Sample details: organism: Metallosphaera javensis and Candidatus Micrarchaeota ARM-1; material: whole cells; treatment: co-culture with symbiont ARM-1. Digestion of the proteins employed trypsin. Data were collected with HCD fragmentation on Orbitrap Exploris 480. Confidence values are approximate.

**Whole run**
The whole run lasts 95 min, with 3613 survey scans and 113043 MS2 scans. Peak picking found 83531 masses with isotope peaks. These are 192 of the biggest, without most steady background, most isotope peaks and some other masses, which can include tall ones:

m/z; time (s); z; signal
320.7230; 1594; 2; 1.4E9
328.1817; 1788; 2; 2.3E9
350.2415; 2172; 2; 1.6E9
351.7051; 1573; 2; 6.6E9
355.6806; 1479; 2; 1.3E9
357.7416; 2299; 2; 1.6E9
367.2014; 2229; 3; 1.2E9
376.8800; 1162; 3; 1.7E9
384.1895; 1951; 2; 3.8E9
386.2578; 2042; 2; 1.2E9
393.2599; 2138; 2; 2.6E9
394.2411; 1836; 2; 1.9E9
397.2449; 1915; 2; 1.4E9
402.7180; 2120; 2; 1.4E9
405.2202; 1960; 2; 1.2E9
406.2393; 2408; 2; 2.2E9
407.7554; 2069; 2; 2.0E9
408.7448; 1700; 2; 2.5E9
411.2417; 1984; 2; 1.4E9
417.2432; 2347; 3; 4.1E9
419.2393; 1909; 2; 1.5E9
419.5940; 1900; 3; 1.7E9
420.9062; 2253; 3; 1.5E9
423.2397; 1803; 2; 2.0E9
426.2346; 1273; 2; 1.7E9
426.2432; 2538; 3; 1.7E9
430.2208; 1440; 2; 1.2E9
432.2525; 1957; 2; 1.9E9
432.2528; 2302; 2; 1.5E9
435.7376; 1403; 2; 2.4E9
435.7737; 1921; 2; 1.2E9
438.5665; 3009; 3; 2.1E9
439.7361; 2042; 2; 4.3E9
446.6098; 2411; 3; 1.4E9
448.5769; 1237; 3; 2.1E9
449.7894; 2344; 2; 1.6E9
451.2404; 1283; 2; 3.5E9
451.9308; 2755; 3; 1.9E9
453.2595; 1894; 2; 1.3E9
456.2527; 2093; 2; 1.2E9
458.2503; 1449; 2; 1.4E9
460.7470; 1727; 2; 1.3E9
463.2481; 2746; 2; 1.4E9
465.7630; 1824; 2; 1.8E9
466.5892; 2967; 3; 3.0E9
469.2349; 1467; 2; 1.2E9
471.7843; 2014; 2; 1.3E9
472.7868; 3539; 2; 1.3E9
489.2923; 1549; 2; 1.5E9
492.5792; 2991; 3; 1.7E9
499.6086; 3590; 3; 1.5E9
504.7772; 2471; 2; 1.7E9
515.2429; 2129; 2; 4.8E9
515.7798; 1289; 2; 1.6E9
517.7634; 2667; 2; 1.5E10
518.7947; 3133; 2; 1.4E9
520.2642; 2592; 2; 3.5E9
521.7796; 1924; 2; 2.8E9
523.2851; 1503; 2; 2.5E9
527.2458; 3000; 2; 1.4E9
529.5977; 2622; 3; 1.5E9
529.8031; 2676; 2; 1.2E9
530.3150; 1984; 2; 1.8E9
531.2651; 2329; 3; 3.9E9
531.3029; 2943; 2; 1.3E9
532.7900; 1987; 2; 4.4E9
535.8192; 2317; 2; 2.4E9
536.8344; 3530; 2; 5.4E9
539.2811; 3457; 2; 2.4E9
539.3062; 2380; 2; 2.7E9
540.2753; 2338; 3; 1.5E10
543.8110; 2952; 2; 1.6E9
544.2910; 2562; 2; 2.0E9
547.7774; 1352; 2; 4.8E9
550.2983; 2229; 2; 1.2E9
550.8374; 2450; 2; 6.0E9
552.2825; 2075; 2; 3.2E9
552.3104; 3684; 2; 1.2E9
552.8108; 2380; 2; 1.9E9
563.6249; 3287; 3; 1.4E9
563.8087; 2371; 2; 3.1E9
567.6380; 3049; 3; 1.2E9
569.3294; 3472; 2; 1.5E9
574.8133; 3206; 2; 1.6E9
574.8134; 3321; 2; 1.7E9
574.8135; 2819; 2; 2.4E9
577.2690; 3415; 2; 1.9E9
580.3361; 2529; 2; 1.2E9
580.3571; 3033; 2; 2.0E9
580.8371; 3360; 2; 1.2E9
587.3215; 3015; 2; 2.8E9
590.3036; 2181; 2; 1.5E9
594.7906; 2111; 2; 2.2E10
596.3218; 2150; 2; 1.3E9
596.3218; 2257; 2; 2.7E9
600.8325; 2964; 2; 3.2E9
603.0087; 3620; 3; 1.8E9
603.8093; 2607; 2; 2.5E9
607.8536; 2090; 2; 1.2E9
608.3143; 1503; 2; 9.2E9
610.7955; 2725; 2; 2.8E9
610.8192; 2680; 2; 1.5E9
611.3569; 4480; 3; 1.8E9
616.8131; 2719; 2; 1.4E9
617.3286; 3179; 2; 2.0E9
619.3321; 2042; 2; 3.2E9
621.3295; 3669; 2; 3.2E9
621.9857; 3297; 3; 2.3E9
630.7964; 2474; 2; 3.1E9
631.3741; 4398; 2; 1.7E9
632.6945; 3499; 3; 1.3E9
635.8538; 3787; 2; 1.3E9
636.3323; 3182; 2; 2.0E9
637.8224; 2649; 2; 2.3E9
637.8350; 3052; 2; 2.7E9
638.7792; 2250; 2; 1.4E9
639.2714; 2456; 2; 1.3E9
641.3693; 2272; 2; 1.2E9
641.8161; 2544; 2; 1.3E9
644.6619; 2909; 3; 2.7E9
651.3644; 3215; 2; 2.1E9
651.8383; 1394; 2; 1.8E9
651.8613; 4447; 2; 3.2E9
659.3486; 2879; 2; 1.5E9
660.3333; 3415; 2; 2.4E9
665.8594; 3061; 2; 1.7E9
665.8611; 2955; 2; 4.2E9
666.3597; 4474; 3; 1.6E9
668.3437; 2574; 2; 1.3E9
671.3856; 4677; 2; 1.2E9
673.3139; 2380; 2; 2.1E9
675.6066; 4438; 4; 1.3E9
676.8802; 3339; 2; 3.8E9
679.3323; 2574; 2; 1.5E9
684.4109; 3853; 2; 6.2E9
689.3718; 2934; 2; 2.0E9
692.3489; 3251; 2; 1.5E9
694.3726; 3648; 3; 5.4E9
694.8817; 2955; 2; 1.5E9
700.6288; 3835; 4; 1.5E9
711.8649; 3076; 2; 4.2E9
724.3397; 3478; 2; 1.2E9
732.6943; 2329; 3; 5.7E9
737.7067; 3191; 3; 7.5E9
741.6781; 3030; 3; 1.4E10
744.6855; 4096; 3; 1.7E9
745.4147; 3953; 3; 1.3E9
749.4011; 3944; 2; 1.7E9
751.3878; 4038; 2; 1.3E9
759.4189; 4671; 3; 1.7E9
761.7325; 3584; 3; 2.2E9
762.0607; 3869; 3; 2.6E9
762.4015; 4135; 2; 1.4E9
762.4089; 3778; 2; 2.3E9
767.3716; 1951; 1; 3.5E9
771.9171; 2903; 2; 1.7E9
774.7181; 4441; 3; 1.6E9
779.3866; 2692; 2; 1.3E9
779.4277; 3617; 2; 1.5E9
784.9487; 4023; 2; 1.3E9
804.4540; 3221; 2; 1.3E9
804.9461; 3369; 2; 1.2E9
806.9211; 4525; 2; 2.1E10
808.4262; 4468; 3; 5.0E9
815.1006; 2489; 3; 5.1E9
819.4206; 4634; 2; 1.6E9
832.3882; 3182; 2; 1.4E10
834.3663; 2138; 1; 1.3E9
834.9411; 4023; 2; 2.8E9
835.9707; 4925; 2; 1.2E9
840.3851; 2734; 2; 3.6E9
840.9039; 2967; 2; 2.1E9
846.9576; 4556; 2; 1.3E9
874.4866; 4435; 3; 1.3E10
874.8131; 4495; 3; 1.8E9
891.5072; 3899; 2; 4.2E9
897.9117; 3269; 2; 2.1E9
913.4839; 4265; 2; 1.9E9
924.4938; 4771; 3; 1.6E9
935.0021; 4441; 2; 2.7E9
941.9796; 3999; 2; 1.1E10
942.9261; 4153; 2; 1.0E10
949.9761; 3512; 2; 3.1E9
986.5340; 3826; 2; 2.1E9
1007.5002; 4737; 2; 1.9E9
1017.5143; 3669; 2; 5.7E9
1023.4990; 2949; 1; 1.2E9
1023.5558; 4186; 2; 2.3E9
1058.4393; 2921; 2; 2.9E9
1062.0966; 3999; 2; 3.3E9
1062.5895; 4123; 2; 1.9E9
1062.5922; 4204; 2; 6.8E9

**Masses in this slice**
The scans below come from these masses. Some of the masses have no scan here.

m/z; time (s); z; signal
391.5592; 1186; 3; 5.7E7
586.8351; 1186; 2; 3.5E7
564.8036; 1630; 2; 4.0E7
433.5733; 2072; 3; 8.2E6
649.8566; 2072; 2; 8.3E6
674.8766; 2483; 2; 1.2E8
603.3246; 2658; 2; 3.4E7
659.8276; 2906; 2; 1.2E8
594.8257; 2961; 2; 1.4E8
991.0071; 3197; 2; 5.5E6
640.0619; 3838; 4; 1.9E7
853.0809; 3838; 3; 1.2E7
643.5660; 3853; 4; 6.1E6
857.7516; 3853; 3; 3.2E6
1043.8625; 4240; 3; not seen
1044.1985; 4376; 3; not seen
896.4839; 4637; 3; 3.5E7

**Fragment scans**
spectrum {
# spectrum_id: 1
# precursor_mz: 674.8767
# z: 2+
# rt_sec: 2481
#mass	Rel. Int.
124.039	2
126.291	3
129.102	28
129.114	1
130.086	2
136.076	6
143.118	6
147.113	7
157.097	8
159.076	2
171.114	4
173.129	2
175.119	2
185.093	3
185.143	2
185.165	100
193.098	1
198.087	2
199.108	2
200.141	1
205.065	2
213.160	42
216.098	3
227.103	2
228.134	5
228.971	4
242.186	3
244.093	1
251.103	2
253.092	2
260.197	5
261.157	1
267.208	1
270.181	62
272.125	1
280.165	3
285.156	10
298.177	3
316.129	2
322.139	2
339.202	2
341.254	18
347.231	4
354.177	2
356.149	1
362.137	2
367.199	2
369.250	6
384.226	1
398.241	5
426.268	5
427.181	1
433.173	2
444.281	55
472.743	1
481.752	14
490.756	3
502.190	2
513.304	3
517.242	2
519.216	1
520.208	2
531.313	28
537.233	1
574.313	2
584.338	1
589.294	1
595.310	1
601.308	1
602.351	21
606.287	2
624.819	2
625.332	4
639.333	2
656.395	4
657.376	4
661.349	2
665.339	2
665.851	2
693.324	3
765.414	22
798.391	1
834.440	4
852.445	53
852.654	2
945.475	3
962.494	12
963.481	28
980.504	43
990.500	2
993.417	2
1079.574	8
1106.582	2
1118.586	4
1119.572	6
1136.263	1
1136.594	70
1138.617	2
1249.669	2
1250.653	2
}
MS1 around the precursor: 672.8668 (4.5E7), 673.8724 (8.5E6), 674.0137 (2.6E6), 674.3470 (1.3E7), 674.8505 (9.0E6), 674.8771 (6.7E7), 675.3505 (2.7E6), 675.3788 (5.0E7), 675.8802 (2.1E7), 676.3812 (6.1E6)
Fragment annotation: no assignments
Leading candidate: unknown

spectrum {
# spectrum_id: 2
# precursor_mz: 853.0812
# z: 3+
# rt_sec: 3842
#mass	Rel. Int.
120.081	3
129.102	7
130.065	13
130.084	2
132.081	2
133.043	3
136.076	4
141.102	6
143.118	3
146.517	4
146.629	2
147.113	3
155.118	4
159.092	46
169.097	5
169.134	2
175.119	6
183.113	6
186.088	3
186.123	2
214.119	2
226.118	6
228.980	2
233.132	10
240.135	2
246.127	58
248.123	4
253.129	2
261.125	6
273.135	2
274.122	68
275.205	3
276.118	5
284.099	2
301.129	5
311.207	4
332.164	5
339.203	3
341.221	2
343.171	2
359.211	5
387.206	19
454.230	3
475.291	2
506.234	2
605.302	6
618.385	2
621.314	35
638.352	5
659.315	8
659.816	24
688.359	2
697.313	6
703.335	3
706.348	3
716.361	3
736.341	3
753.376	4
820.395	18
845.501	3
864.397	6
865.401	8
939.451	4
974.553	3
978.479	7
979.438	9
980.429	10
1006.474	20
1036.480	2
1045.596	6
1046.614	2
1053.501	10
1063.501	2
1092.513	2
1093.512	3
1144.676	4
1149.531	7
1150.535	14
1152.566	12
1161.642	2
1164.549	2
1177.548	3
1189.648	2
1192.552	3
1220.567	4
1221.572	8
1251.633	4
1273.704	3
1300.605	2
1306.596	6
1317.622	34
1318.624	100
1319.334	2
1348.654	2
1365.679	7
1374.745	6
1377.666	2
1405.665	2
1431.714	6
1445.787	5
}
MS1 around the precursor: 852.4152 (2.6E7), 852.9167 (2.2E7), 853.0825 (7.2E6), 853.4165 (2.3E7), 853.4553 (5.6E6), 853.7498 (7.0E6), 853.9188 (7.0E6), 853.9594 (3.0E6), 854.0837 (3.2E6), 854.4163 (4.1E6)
Fragment annotation: 147.11 y_1 +K | 275.21 y_2 +K | 475.29 y_4 +AE | 638.35 y_5 +Y | 753.38 y_6 +D | 939.45 y_7 +W | 1053.50 y_8 +N | 1152.57 y_9 +V | 1251.63 y_10 +V | 1365.68 y_11 +N | 343.17 b_3 +RAD | 506.23 b_4 +Y | 605.30 b_5 +V | 706.35 b_6 +T | 820.40 b_7 +N | 1006.47 b_8 +W | 1192.55 b_9 +W | 1306.60 b_10 +N | 1405.67 b_11 +V | 703.34 b_11²⁺ | 129.10 y_1-H2O | 130.08 y_1-NH3 | 1036.48 y_8-NH3 | 1348.65 y_11-NH3 | 978.48 a_8 | 1377.67 a_11 | 136.08 immonium Y | 159.09 immonium W
Leading candidate: RADYVTNWWNVVNWDYAEKK (confidence 99%)
Probably mixed in: C[+57.0215]LIPAGIDQDPYWR/2 at m/z 852.42, with 175.12 y_1 | 274.12 b_2 | 387.21 b_3 | 621.31 y_4 | 736.34 y_5 | 864.40 y_6 | 1092.51 y_8 | 1149.53 y_9 | 1220.57 y_10 | 1317.62 y_11

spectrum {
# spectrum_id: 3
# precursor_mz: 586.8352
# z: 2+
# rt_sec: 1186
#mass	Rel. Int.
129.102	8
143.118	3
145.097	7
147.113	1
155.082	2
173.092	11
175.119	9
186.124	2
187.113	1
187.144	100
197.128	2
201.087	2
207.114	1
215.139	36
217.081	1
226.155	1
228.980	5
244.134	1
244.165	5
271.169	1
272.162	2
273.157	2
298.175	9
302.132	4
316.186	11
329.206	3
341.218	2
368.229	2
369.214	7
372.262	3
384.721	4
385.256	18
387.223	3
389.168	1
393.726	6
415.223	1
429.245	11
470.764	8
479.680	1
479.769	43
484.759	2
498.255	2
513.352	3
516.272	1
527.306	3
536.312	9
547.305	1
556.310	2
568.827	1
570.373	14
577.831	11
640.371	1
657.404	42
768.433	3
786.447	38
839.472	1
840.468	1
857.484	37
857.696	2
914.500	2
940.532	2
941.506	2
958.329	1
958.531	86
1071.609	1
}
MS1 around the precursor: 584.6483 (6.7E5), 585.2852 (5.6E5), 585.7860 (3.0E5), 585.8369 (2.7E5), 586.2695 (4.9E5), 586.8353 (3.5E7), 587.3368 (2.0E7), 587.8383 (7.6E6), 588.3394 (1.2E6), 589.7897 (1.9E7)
Fragment annotation: 175.12 y_1 +R | 385.26 y_3 +PI | 513.35 y_4 +K | 570.37 y_5 +G | 657.40 y_6 +S | 329.21 y_6²⁺ | 786.45 y_7 +E | 393.73 y_7²⁺ | 857.48 y_8 +A | 429.25 y_8²⁺ | 958.53 y_9 +T | 479.77 y_9²⁺ | 1071.61 y_10 +L | 536.31 y_10²⁺ | 215.14 b_2 +TL | 316.19 b_3 +T | 387.22 b_4 +A | 368.23 y_3-NH3 | 640.37 y_6-NH3 | 768.43 y_7-H2O | 384.72 y_7-H2O²⁺ | 839.47 y_8-H2O | 941.51 y_9-NH3 | 470.76 y_9-H2O²⁺ | 527.31 y_10-H2O²⁺ | 197.13 b_2-H2O | 298.18 b_3-H2O | 369.21 b_4-H2O | 498.26 b_5-H2O | 187.14 a_2 | 577.83 prec-H2O²⁺ | 145.10 int(TA-CO) | 155.08 int(TA-H2O) | 173.09 int(TA) | 186.12 int(GK) | 201.09 int(AE) | 217.08 int(ES) | 226.16 int(KP) | 273.16 int(SGK) | 302.13 int(TAE) | 389.17 int(TAES)
Leading candidate: TLTAESGKPIR (confidence 99%)

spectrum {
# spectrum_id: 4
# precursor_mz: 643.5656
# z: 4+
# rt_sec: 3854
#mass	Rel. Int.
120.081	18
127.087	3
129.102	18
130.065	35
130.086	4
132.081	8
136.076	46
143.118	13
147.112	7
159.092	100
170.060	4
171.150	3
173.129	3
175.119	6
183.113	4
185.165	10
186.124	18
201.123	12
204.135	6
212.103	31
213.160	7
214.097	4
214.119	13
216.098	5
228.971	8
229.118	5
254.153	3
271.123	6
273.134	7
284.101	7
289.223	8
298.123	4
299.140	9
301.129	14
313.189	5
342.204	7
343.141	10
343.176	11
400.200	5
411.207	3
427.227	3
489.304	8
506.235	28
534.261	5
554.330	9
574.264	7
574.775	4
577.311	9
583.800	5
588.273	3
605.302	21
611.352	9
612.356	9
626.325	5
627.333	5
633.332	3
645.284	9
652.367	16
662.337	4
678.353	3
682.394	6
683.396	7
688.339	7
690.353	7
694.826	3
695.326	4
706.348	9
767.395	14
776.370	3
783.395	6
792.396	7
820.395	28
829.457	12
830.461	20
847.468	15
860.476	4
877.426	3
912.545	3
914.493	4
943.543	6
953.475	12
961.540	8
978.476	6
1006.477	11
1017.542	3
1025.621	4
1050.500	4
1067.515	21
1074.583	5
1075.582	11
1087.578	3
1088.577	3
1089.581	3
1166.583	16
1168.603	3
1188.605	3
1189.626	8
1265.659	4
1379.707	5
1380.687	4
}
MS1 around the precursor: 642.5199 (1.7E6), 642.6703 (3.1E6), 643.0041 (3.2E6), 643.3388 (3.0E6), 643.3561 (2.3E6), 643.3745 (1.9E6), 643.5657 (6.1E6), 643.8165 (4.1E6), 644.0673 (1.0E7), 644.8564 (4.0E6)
Relative to scan 2, this peptide measures about 14.01 Da heavier. Shared peaks include that scan's b_3, b_4, b_5, b_6, b_7, b_8 and y_1. Shifted by that mass: scan 2's y_2 to 289.22, y_4 to 489.30, y_5 to 652.37, y_6 to 767.40, y_7 to 953.48.
Fragment annotation: 147.11 y_1 +K | 289.22 y_2 +K[+14.0157] | 489.30 y_4 +AE | 652.37 y_5 +Y | 767.40 y_6 +D | 953.48 y_7 +W | 1067.52 y_8 +N | 534.26 y_8²⁺ | 1166.58 y_9 +V | 583.80 y_9²⁺ | 1265.66 y_10 +V | 633.33 y_10²⁺ | 1379.71 y_11 +N | 690.35 y_11²⁺ | 783.40 y_12²⁺ +W | 343.18 b_3 +RAD | 506.24 b_4 +Y | 605.30 b_5 +V | 706.35 b_6 +T | 820.40 b_7 +N | 1006.48 b_8 +W | 129.10 y_1-H2O | 130.09 y_1-NH3 | 201.12 y_3-NH3²⁺ | 1050.50 y_8-NH3 | 588.27 b_5-NH3 | 688.34 b_6-H2O | 645.28 b_10-NH3²⁺ | 694.83 b_11-NH3²⁺ | 577.31 a_5 | 792.40 a_7 | 978.48 a_8 | 186.12 int(NV-CO) | 214.12 int(NV) | 216.10 int(TN) | 273.13 int(NW-CO) | 301.13 int(NW) | 313.19 int(NVV) | 400.20 int(WNV) | 136.08 immonium Y | 159.09 immonium W | 695.33 b_11-NH3²⁺ iso1
Leading candidate: RADYVTNWWNVVNWDYAEK[+14.0157]K (confidence 90%)

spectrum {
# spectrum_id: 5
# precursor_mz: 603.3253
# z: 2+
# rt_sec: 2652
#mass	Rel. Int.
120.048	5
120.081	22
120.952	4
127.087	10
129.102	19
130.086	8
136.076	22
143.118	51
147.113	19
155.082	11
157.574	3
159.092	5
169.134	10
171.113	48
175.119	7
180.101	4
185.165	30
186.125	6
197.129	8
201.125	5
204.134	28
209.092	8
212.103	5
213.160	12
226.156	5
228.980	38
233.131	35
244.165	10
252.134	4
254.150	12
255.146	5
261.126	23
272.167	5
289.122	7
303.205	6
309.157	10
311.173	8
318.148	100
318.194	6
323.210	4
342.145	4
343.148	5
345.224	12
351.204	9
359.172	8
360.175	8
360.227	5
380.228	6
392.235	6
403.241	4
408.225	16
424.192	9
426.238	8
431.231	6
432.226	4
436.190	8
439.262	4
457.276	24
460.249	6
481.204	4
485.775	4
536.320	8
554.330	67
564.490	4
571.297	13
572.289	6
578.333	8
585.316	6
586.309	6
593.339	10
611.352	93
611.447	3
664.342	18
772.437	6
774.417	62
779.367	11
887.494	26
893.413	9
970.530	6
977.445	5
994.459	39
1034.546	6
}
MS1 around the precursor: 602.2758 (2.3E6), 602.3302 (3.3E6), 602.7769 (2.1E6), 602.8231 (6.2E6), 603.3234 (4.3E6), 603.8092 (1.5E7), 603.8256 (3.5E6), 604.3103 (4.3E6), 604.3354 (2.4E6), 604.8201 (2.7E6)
Fragment annotation: 147.11 y_1 +K | 204.13 y_2 +G | 303.21 y_3 +V | 360.23 y_4 +G | 457.28 y_5 +P | 554.33 y_6 +P | 611.35 y_7 +G | 774.42 y_8 +Y | 887.49 y_9 +L | 1034.55 y_10 +M[+15.9949] | 171.11 b_2 +GI | 318.15 b_3 +M[+15.9949] | 431.23 b_4 +L | 129.10 y_1-H2O | 130.09 y_1-NH3 | 186.13 y_2-H2O | 254.15 b_3-CH4SO | 143.12 a_2 | 403.24 a_4 | 127.09 int(GP-CO) | 155.08 int(GP) | 233.13 int(IM[+15.9949]-CO) | 252.13 int(GPP) | 261.13 int(IM[+15.9949]) | 309.16 int(GPPG) | 311.17 int(PGVG) | 351.20 int(PPGV) | 408.23 int(PPGVG) | 424.19 int(M[+15.9949]LY) | 136.08 immonium Y
Leading candidate: GIM[+15.9949]LYGPPGVGK as its M+1 isotope (confidence 99%)

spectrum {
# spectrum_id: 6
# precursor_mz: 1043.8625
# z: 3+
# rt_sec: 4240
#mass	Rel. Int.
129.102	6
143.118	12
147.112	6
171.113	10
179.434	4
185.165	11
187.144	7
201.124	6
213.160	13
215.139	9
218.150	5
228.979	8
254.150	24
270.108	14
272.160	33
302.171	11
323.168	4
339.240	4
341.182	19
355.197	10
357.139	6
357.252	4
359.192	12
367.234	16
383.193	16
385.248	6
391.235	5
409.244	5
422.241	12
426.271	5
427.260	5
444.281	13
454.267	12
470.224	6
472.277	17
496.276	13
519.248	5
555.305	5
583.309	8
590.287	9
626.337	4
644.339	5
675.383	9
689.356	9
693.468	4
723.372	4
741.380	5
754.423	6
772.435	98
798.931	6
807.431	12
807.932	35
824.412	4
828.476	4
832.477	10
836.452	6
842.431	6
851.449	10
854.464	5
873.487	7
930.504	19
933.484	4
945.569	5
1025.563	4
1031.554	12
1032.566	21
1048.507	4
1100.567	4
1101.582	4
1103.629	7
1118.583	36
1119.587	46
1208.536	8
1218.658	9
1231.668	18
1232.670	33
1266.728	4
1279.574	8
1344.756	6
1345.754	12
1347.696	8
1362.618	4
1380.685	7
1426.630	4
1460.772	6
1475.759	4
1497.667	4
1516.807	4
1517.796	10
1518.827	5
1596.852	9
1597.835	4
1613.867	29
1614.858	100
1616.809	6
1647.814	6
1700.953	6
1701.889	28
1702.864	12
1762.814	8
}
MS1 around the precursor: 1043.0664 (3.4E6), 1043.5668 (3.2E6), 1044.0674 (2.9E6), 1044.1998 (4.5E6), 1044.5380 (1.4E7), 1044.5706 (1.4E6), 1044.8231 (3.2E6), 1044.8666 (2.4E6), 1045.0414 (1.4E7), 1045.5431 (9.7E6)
Fragment annotation: 519.25 y_5 | 590.29 y_6 +A | 689.36 y_7 +V | 933.48 y_9 +MI | 1048.51 y_10 +D | 1208.54 y_11 +C[+57.0215] | 1279.57 y_12 +A | 1426.63 y_13 +M[+15.9949] | 1497.67 y_14 +A | 693.47 b_7 | 1362.62 y_13-CH4SO
Leading candidate: KPVIAALN[+0.9840]GVAAGGGLELAM[+15.9949]AC[+57.0215]DMIVAGESAR (confidence 70%)

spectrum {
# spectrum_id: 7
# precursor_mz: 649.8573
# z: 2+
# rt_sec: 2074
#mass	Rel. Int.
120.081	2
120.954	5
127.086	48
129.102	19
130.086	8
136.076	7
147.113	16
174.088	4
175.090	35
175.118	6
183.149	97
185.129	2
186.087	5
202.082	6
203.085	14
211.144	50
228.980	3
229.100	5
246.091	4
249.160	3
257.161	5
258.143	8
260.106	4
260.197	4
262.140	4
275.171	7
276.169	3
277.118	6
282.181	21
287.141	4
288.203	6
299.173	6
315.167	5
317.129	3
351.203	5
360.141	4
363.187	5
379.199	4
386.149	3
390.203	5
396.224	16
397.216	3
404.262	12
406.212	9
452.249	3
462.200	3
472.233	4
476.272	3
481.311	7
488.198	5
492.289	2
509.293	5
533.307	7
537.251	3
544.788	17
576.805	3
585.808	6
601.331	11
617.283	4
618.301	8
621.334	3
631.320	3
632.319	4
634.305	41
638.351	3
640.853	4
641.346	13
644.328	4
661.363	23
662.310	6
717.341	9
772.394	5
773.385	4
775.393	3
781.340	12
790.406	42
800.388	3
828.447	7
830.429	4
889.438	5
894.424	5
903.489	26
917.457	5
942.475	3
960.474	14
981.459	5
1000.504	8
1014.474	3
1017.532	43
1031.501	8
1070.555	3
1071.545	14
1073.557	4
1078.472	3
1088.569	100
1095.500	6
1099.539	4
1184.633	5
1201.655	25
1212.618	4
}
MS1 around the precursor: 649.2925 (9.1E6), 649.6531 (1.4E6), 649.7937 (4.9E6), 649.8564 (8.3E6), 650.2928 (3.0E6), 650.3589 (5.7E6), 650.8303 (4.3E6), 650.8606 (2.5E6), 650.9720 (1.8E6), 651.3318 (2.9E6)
Fragment annotation: 147.11 y_1 +K | 404.26 y_3 +TR | 533.31 y_4 +E | 661.36 y_5 +Q | 790.41 y_6 +E | 903.49 y_7 +L | 452.25 y_7²⁺ | 1017.53 y_8 +N | 1088.57 y_9 +A | 544.79 y_9²⁺ | 1201.66 y_10 +L | 601.33 y_10²⁺ | 211.14 b_2 +PL | 282.18 b_3 +A | 396.22 b_4 +N | 638.35 b_6 +LE | 576.81 b_10²⁺ | 129.10 y_1-H2O | 130.09 y_1-NH3 | 772.39 y_6-H2O | 773.39 y_6-NH3 | 1000.50 y_8-NH3 | 1070.56 y_9-H2O | 1071.55 y_9-NH3 | 1184.63 y_10-NH3 | 379.20 b_4-NH3 | 183.15 a_2 | 640.85 prec-H2O²⁺ | 641.35 prec-NH3²⁺ | 185.13 int(LA) | 186.09 int(AN) | 299.17 int(LAN) | 488.20 int(EQET)
Leading candidate: PLANLEQETRK (confidence 99%)

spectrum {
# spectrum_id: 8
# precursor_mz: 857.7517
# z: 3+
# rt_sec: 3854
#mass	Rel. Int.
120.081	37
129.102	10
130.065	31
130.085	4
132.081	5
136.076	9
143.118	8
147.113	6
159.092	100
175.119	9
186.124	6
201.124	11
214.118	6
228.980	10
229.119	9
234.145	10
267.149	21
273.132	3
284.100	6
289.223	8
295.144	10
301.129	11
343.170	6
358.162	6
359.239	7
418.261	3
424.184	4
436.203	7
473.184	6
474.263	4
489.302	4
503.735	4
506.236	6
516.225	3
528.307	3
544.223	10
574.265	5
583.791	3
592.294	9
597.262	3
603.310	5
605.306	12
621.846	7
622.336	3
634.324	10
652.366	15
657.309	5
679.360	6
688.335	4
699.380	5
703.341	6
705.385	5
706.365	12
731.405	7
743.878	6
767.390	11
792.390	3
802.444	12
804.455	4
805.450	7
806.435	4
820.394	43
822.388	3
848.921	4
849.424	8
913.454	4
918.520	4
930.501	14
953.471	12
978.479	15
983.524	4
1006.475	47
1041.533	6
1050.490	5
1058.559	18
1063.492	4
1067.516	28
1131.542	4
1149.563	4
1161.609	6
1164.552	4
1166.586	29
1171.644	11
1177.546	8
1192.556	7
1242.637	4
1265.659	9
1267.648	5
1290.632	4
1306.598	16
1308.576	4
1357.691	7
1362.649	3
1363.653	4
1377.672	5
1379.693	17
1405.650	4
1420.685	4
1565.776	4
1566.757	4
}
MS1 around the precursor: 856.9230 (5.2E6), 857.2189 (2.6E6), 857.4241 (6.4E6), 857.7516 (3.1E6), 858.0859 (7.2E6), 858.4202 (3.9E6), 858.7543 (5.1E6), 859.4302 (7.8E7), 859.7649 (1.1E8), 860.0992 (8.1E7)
Same neutral mass as scan 4, in a different charge state and at about the same time. Shared peaks include that scan's y_5, y_6, y_7, y_8, y_9, y_9²⁺, y_10 and y_11.
Fragment annotation: 147.11 y_1 +K | 289.22 y_2 +K[+14.0157] | 418.26 y_3 +E | 489.30 y_4 +A | 652.37 y_5 +Y | 767.39 y_6 +D | 953.47 y_7 +W | 1067.52 y_8 +N | 1166.59 y_9 +V | 583.79 y_9²⁺ | 1265.66 y_10 +V | 1379.69 y_11 +N | 1565.78 y_12 +W | 343.17 b_3 +RAD | 506.24 b_4 +Y | 605.31 b_5 +V | 820.39 b_7 +TN | 1006.48 b_8 +W | 503.74 b_8²⁺ | 1192.56 b_9 +W | 1306.60 b_10 +N | 1405.65 b_11 +V | 703.34 b_11²⁺ | 129.10 y_1-H2O | 130.09 y_1-NH3 | 201.12 y_3-NH3²⁺ | 1050.49 y_8-NH3 | 1149.56 y_9-NH3 | 1362.65 y_11-NH3 | 688.34 b_6-H2O | 978.48 a_8 | 1164.55 a_9 | 1377.67 a_11 | 186.12 int(NV-CO) | 214.12 int(NV) | 273.13 int(NW-CO) | 301.13 int(NW) | 136.08 immonium Y | 159.09 immonium W | 1363.65 y_11-NH3 iso1
Leading candidate: RADYVTNWWNVVNWDYAEK[+14.0157]K (confidence 90%)

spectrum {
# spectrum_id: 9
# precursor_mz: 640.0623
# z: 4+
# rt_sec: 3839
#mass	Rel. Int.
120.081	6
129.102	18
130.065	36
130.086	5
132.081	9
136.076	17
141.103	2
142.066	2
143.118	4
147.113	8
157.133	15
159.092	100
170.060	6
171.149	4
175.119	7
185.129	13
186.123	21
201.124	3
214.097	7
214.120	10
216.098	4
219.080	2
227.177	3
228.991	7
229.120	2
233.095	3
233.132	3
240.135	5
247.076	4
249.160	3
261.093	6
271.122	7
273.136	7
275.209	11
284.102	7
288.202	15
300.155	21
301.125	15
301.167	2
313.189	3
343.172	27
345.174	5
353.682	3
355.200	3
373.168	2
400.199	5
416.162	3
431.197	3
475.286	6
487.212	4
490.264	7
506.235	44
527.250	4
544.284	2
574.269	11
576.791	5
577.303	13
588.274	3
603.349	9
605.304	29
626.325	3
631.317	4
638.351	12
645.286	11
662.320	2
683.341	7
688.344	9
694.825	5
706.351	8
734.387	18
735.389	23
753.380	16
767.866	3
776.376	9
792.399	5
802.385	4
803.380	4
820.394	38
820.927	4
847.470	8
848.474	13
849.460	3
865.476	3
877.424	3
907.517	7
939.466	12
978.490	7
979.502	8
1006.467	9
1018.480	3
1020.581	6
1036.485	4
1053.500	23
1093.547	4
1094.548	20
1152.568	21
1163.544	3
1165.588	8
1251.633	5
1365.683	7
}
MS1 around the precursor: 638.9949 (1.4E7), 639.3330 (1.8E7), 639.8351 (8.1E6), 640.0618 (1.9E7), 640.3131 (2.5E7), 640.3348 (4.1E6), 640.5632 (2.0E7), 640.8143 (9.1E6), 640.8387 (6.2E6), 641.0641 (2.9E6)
The same neutral mass as scan 2, at another charge and at about the same time. Recurring here: that scan's y_4, y_5, y_6, y_7, y_8, y_9, y_10 and y_11.
Fragment annotation: 147.11 y_1 +K | 275.21 y_2 +K | 475.29 y_4 +AE | 638.35 y_5 +Y | 753.38 y_6 +D | 939.47 y_7 +W | 1053.50 y_8 +N | 527.25 y_8²⁺ | 1152.57 y_9 +V | 576.79 y_9²⁺ | 1251.63 y_10 +V | 626.33 y_10²⁺ | 1365.68 y_11 +N | 683.34 y_11²⁺ | 776.38 y_12²⁺ +W | 343.17 b_3 +RAD | 506.24 b_4 +Y | 605.30 b_5 +V | 706.35 b_6 +T | 353.68 b_6²⁺ | 820.39 b_7 +N | 1006.47 b_8 +W | 129.10 y_1-H2O | 130.09 y_1-NH3 | 1036.49 y_8-NH3 | 767.87 y_12-NH3²⁺ | 588.27 b_5-NH3 | 688.34 b_6-H2O | 802.39 b_7-H2O | 803.38 b_7-NH3 | 645.29 b_10-NH3²⁺ | 694.83 b_11-NH3²⁺ | 792.40 a_7 | 186.12 int(NV-CO) | 201.12 int(VT) | 214.12 int(NV) | 216.10 int(TN) | 313.19 int(NVV) | 345.17 int(WW-CO) | 373.17 int(WW) | 400.20 int(WNV) | 487.21 int(NWW) | 136.08 immonium Y | 159.09 immonium W
Leading candidate: RADYVTNWWNVVNWDYAEKK (confidence 99%)

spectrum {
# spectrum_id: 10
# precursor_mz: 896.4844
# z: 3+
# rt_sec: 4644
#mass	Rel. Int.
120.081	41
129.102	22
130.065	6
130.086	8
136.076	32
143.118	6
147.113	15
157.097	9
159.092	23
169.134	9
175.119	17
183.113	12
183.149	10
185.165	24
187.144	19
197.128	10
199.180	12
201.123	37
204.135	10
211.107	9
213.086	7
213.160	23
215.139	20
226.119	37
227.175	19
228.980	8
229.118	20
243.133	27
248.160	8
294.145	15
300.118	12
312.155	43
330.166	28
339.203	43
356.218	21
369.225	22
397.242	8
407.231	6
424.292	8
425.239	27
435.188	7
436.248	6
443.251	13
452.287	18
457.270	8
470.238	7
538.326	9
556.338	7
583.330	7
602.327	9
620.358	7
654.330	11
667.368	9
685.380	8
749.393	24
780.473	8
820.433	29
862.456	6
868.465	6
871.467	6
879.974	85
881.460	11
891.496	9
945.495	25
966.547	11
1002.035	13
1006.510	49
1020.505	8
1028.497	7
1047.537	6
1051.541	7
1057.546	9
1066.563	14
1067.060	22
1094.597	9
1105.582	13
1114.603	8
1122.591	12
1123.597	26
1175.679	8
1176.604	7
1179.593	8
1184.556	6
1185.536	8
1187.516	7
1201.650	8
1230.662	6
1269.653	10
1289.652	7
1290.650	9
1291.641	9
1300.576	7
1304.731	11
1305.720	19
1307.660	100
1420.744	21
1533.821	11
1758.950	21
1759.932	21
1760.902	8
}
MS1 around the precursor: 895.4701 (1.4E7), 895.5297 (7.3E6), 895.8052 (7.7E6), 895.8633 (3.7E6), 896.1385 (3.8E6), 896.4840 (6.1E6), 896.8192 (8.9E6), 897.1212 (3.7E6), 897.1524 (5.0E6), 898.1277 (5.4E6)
Fragment annotation: no assignments
Leading candidate: not identified

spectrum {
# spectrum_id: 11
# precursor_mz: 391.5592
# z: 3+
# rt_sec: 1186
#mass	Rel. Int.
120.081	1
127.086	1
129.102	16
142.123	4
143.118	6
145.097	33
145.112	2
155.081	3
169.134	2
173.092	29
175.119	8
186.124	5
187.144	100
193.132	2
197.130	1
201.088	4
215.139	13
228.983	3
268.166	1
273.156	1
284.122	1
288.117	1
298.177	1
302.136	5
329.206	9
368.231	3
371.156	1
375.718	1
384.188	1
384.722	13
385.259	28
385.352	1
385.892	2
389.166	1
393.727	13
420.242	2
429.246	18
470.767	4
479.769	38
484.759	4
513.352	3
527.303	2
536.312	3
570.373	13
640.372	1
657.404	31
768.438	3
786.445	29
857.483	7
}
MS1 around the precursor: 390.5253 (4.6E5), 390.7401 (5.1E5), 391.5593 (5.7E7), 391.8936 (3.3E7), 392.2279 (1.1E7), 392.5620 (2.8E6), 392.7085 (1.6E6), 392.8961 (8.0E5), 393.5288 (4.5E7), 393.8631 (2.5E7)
Same neutral mass as scan 3, in a different charge state and at about the same time. The peaks in common include scan 3's y_6, y_6²⁺, y_7, y_7²⁺, y_8, y_8²⁺, y_9²⁺ and y_10²⁺.
Fragment annotation: 175.12 y_1 +R | 385.26 y_3 +PI | 193.13 y_3²⁺ | 513.35 y_4 +K | 570.37 y_5 +G | 657.40 y_6 +S | 329.21 y_6²⁺ | 786.45 y_7 +E | 393.73 y_7²⁺ | 857.48 y_8 +A | 429.25 y_8²⁺ | 479.77 y_9²⁺ +T | 536.31 y_10²⁺ +L | 215.14 b_2 +TL | 368.23 y_3-NH3 | 640.37 y_6-NH3 | 768.44 y_7-H2O | 384.72 y_7-H2O²⁺ | 420.24 y_8-H2O²⁺ | 470.77 y_9-H2O²⁺ | 527.30 y_10-H2O²⁺ | 197.13 b_2-H2O | 298.18 b_3-H2O | 187.14 a_2 | 145.10 int(TA-CO) | 155.08 int(TA-H2O) | 173.09 int(TA) | 186.12 int(GK) | 201.09 int(AE) | 273.16 int(SGK) | 284.12 int(TAE-H2O) | 288.12 int(AES) | 302.14 int(TAE) | 389.17 int(TAES)
Leading candidate: TLTAESGKPIR (confidence 99%)

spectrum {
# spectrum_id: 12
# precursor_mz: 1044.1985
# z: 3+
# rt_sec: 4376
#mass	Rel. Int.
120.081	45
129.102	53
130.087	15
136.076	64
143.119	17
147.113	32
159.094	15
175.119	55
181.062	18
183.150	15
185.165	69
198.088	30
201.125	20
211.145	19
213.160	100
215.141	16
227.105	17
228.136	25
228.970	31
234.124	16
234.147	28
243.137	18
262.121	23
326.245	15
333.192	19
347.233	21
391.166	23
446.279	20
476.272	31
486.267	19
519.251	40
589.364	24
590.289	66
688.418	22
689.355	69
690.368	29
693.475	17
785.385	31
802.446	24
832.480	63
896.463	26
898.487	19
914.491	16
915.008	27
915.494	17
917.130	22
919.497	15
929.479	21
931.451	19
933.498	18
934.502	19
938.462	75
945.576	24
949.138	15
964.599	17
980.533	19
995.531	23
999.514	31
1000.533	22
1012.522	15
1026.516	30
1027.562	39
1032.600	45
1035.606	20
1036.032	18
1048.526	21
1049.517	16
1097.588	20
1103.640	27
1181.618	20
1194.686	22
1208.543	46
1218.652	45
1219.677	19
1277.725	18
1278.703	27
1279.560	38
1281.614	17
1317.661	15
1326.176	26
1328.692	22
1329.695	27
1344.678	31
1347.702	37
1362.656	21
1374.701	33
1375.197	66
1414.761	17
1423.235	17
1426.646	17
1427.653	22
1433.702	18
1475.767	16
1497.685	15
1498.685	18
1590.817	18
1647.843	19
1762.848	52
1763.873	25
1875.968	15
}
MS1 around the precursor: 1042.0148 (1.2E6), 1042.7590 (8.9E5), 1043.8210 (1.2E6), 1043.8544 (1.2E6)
Fragment annotation: 175.12 y_1 +R | 333.19 y_3 +SA | 519.25 y_5 +GE | 590.29 y_6 +A | 689.36 y_7 +V | 802.45 y_8 +I | 933.50 y_9 +M | 1048.53 y_10 +D | 1208.54 y_11 +C[+57.0215] | 1279.56 y_12 +A | 693.48 b_7 | 347.23 b_7²⁺ | 964.60 b_10 +N[+0.9840]GV | 1035.61 b_11 +A | 1277.73 b_15 | 211.15 b_4-NH3²⁺ | 1326.18 b_28-NH3²⁺ | 1433.70 b_30-H2O²⁺ | 934.50 y_9 iso1
Leading candidate: KPVIAALN[+0.9840]GVAAGGGLELAM[+15.9949]AC[+57.0215]DMIVAGESAR as its M+1 isotope (confidence 90%)

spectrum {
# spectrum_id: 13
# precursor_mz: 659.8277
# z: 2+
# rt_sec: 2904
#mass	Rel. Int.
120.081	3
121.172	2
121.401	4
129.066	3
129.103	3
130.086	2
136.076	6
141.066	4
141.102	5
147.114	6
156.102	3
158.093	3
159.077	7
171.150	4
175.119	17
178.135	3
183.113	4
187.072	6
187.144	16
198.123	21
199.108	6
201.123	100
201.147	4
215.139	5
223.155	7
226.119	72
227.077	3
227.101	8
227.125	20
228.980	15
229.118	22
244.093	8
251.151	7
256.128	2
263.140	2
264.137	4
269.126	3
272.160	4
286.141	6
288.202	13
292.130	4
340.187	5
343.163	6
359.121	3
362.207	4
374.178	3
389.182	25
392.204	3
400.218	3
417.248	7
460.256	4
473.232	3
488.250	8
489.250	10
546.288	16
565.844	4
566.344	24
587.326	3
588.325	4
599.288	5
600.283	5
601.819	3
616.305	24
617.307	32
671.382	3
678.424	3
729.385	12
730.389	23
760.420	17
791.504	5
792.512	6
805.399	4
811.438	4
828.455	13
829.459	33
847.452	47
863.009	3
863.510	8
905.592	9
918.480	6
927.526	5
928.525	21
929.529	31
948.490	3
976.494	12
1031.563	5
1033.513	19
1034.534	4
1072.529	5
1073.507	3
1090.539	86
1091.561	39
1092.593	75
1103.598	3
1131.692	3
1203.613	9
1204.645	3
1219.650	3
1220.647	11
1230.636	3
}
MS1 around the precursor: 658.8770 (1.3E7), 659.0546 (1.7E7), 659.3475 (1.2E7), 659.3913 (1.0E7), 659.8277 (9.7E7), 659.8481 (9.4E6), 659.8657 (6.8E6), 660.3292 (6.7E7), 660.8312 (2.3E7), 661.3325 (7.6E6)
Fragment annotation: 175.12 y_1 +R | 288.20 y_2 +I | 417.25 y_3 +E | 546.29 y_4 +E | 760.42 y_6 +TL | 847.45 y_7 +S | 976.49 y_8 +E | 1033.51 y_9 +G | 1090.54 y_10 +G | 1203.61 y_11 +I | 229.12 b_2 +DI | 286.14 b_3 +G | 343.16 b_4 +G | 158.09 y_1-NH3 | 400.22 y_3-NH3 | 1072.53 y_10-H2O | 1073.51 y_10-NH3 | 201.12 a_2 | 244.09 int(GGE)
Leading candidate: DIGGESTLEEIR (confidence 99%)

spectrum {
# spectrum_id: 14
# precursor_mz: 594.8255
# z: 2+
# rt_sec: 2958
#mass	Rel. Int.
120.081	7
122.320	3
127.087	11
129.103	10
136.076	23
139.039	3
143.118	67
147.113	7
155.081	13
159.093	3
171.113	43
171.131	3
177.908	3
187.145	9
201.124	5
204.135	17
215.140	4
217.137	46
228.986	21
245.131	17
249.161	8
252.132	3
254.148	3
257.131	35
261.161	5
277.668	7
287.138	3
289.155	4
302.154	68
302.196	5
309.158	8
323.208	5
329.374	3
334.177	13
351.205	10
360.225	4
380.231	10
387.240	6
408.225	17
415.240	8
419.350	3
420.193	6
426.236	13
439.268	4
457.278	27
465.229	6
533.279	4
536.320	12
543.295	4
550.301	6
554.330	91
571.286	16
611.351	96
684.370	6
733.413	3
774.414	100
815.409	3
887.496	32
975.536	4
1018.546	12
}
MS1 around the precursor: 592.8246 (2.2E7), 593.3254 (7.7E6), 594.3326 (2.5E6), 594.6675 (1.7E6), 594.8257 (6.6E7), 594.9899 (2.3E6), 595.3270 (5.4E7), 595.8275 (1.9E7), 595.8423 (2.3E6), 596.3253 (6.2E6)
Fragment annotation: 147.11 y_1 +K | 204.14 y_2 +G | 360.23 y_4 +GV | 457.28 y_5 +P | 554.33 y_6 +P | 277.67 y_6²⁺ | 611.35 y_7 +G | 774.41 y_8 +Y | 887.50 y_9 +L | 1018.55 y_10 +M | 171.11 b_2 +GI | 302.15 b_3 +M | 415.24 b_4 +L | 129.10 y_1-H2O | 143.12 a_2 | 387.24 a_4 | 127.09 int(GP-CO) | 155.08 int(GP) | 217.14 int(IM-CO) | 245.13 int(IM) | 252.13 int(GPP) | 254.15 int(PGV) | 309.16 int(GPPG) | 334.18 int(LYG) | 351.21 int(PPGV) | 408.23 int(PPGVG) | 136.08 immonium Y
Leading candidate: GIMLYGPPGVGK (confidence 99%)

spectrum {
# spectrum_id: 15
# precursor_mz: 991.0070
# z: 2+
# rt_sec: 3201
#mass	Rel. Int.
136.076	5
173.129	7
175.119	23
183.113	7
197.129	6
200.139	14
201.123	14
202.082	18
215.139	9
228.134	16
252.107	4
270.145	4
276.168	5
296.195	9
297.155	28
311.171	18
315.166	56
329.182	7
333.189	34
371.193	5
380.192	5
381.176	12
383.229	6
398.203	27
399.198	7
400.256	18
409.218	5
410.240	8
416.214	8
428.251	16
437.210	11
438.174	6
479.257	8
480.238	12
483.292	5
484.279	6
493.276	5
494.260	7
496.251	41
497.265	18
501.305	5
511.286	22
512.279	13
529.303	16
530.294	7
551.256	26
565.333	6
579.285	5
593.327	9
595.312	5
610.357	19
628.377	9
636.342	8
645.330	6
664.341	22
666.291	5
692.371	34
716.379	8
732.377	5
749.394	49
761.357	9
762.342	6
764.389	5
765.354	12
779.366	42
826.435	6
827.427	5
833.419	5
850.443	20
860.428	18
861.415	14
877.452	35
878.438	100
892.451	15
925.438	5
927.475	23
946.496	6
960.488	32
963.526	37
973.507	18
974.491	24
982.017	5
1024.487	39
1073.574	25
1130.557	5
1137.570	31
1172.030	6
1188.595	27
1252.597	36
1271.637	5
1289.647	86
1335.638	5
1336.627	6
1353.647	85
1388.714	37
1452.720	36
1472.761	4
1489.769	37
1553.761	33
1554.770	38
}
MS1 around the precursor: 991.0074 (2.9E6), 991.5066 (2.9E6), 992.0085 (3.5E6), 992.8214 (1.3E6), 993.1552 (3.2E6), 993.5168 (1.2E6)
Fragment annotation: 175.12 y_1 +R | 276.17 y_2 +T | 333.19 y_3 +G | 496.25 y_4 +Y | 692.37 y_6 +PV | 749.39 y_7 +G | 877.45 y_8 +Q | 1024.49 y_9 +M[+15.9949] | 1137.57 y_10 +I | 1252.60 y_11 +D | 1353.65 y_12 +T | 1452.72 y_13 +V | 1553.76 y_14 +T | 201.12 b_2 +LS | 315.17 b_3 +N | 428.25 b_4 +L | 529.30 b_5 +T | 1289.65 b_12 | 860.43 y_8-NH3 | 960.49 y_9-CH4SO | 1073.57 y_10-CH4SO | 1188.60 y_11-CH4SO | 1335.64 y_12-H2O | 1336.63 y_12-NH3 | 1388.71 y_13-CH4SO | 1489.77 y_14-CH4SO | 183.11 b_2-H2O | 297.16 b_3-H2O | 410.24 b_4-H2O | 511.29 b_5-H2O | 610.36 b_6-H2O | 826.44 b_8-H2O | 1271.64 b_12-H2O | 173.13 a_2 | 400.26 a_4 | 501.31 a_5 | 197.13 int(PV) | 200.14 int(NL-CO) | 202.08 int(SN) | 215.14 int(LT) | 228.13 int(NL) | 311.17 int(NLT-H2O) | 329.18 int(NLT) | 416.21 int(SNLT) | 136.08 immonium Y | 1554.77 y_14 iso1
Leading candidate: LSNLTVTDIM[+15.9949]QGPVYGTR (confidence 99%)

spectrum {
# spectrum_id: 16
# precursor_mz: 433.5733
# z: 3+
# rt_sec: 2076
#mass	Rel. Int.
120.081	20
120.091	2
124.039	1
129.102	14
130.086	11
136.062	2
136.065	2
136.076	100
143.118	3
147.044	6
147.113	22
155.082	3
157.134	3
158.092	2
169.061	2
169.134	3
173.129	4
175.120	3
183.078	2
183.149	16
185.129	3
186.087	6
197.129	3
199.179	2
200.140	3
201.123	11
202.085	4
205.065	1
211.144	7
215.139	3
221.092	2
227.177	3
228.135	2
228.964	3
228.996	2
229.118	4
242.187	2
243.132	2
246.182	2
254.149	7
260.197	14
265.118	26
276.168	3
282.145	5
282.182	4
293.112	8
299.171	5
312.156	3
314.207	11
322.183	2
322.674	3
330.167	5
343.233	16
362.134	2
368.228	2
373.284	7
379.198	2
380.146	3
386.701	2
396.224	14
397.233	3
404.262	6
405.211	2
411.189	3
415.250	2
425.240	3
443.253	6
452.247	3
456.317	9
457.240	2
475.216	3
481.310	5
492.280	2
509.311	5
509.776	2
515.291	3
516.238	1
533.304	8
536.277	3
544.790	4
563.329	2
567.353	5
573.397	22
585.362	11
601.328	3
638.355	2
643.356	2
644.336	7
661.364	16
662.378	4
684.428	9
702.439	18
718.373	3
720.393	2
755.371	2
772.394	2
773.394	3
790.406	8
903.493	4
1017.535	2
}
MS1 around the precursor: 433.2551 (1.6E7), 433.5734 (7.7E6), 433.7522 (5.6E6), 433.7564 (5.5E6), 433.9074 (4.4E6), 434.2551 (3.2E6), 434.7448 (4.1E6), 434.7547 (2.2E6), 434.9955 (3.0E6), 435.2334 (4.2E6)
The same neutral mass as scan 7, in a different charge state and at about the same time. Recurring here: scan 7's y_4, y_5, y_6, y_7, y_7²⁺, y_8, y_9²⁺ and y_10²⁺.
Fragment annotation: 147.11 y_1 +K | 404.26 y_3 +TR | 533.30 y_4 +E | 661.36 y_5 +Q | 790.41 y_6 +E | 903.49 y_7 +L | 452.25 y_7²⁺ | 1017.54 y_8 +N | 544.79 y_9²⁺ +A | 601.33 y_10²⁺ +L | 211.14 b_2 +PL | 282.18 b_3 +A | 396.22 b_4 +N | 509.31 b_5 +L | 638.36 b_6 +E | 129.10 y_1-H2O | 130.09 y_1-NH3 | 515.29 y_4-H2O | 643.36 y_5-H2O | 644.34 y_5-NH3 | 322.18 y_5-H2O²⁺ | 322.67 y_5-NH3²⁺ | 772.39 y_6-H2O | 386.70 y_6-H2O²⁺ | 536.28 y_9-NH3²⁺ | 379.20 b_4-NH3 | 492.28 b_5-NH3 | 183.15 a_2 | 368.23 a_4 | 299.17 int(LAN)
Leading candidate: PLANLEQETRK (confidence 99%)

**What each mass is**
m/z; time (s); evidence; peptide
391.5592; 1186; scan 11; TLTAESGKPIR
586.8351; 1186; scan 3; TLTAESGKPIR
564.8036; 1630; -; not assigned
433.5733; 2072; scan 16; PLANLEQETRK
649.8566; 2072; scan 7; PLANLEQETRK
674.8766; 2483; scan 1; not assigned
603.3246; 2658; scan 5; GIM[+15.9949]LYGPPGVGK as its M+1 isotope
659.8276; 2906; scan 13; DIGGESTLEEIR
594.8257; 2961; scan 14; GIMLYGPPGVGK
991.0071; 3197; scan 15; LSNLTVTDIM[+15.9949]QGPVYGTR
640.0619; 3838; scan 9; RADYVTNWWNVVNWDYAEKK
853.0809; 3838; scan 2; RADYVTNWWNVVNWDYAEKK
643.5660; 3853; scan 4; RADYVTNWWNVVNWDYAEK[+14.0157]K
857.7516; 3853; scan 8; RADYVTNWWNVVNWDYAEK[+14.0157]K
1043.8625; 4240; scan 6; KPVIAALN[+0.9840]GVAAGGGLELAM[+15.9949]AC[+57.0215]DMIVAGESAR (uncertain)
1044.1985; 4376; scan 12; KPVIAALN[+0.9840]GVAAGGGLELAM[+15.9949]AC[+57.0215]DMIVAGESAR as its M+1 isotope
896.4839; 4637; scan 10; not assigned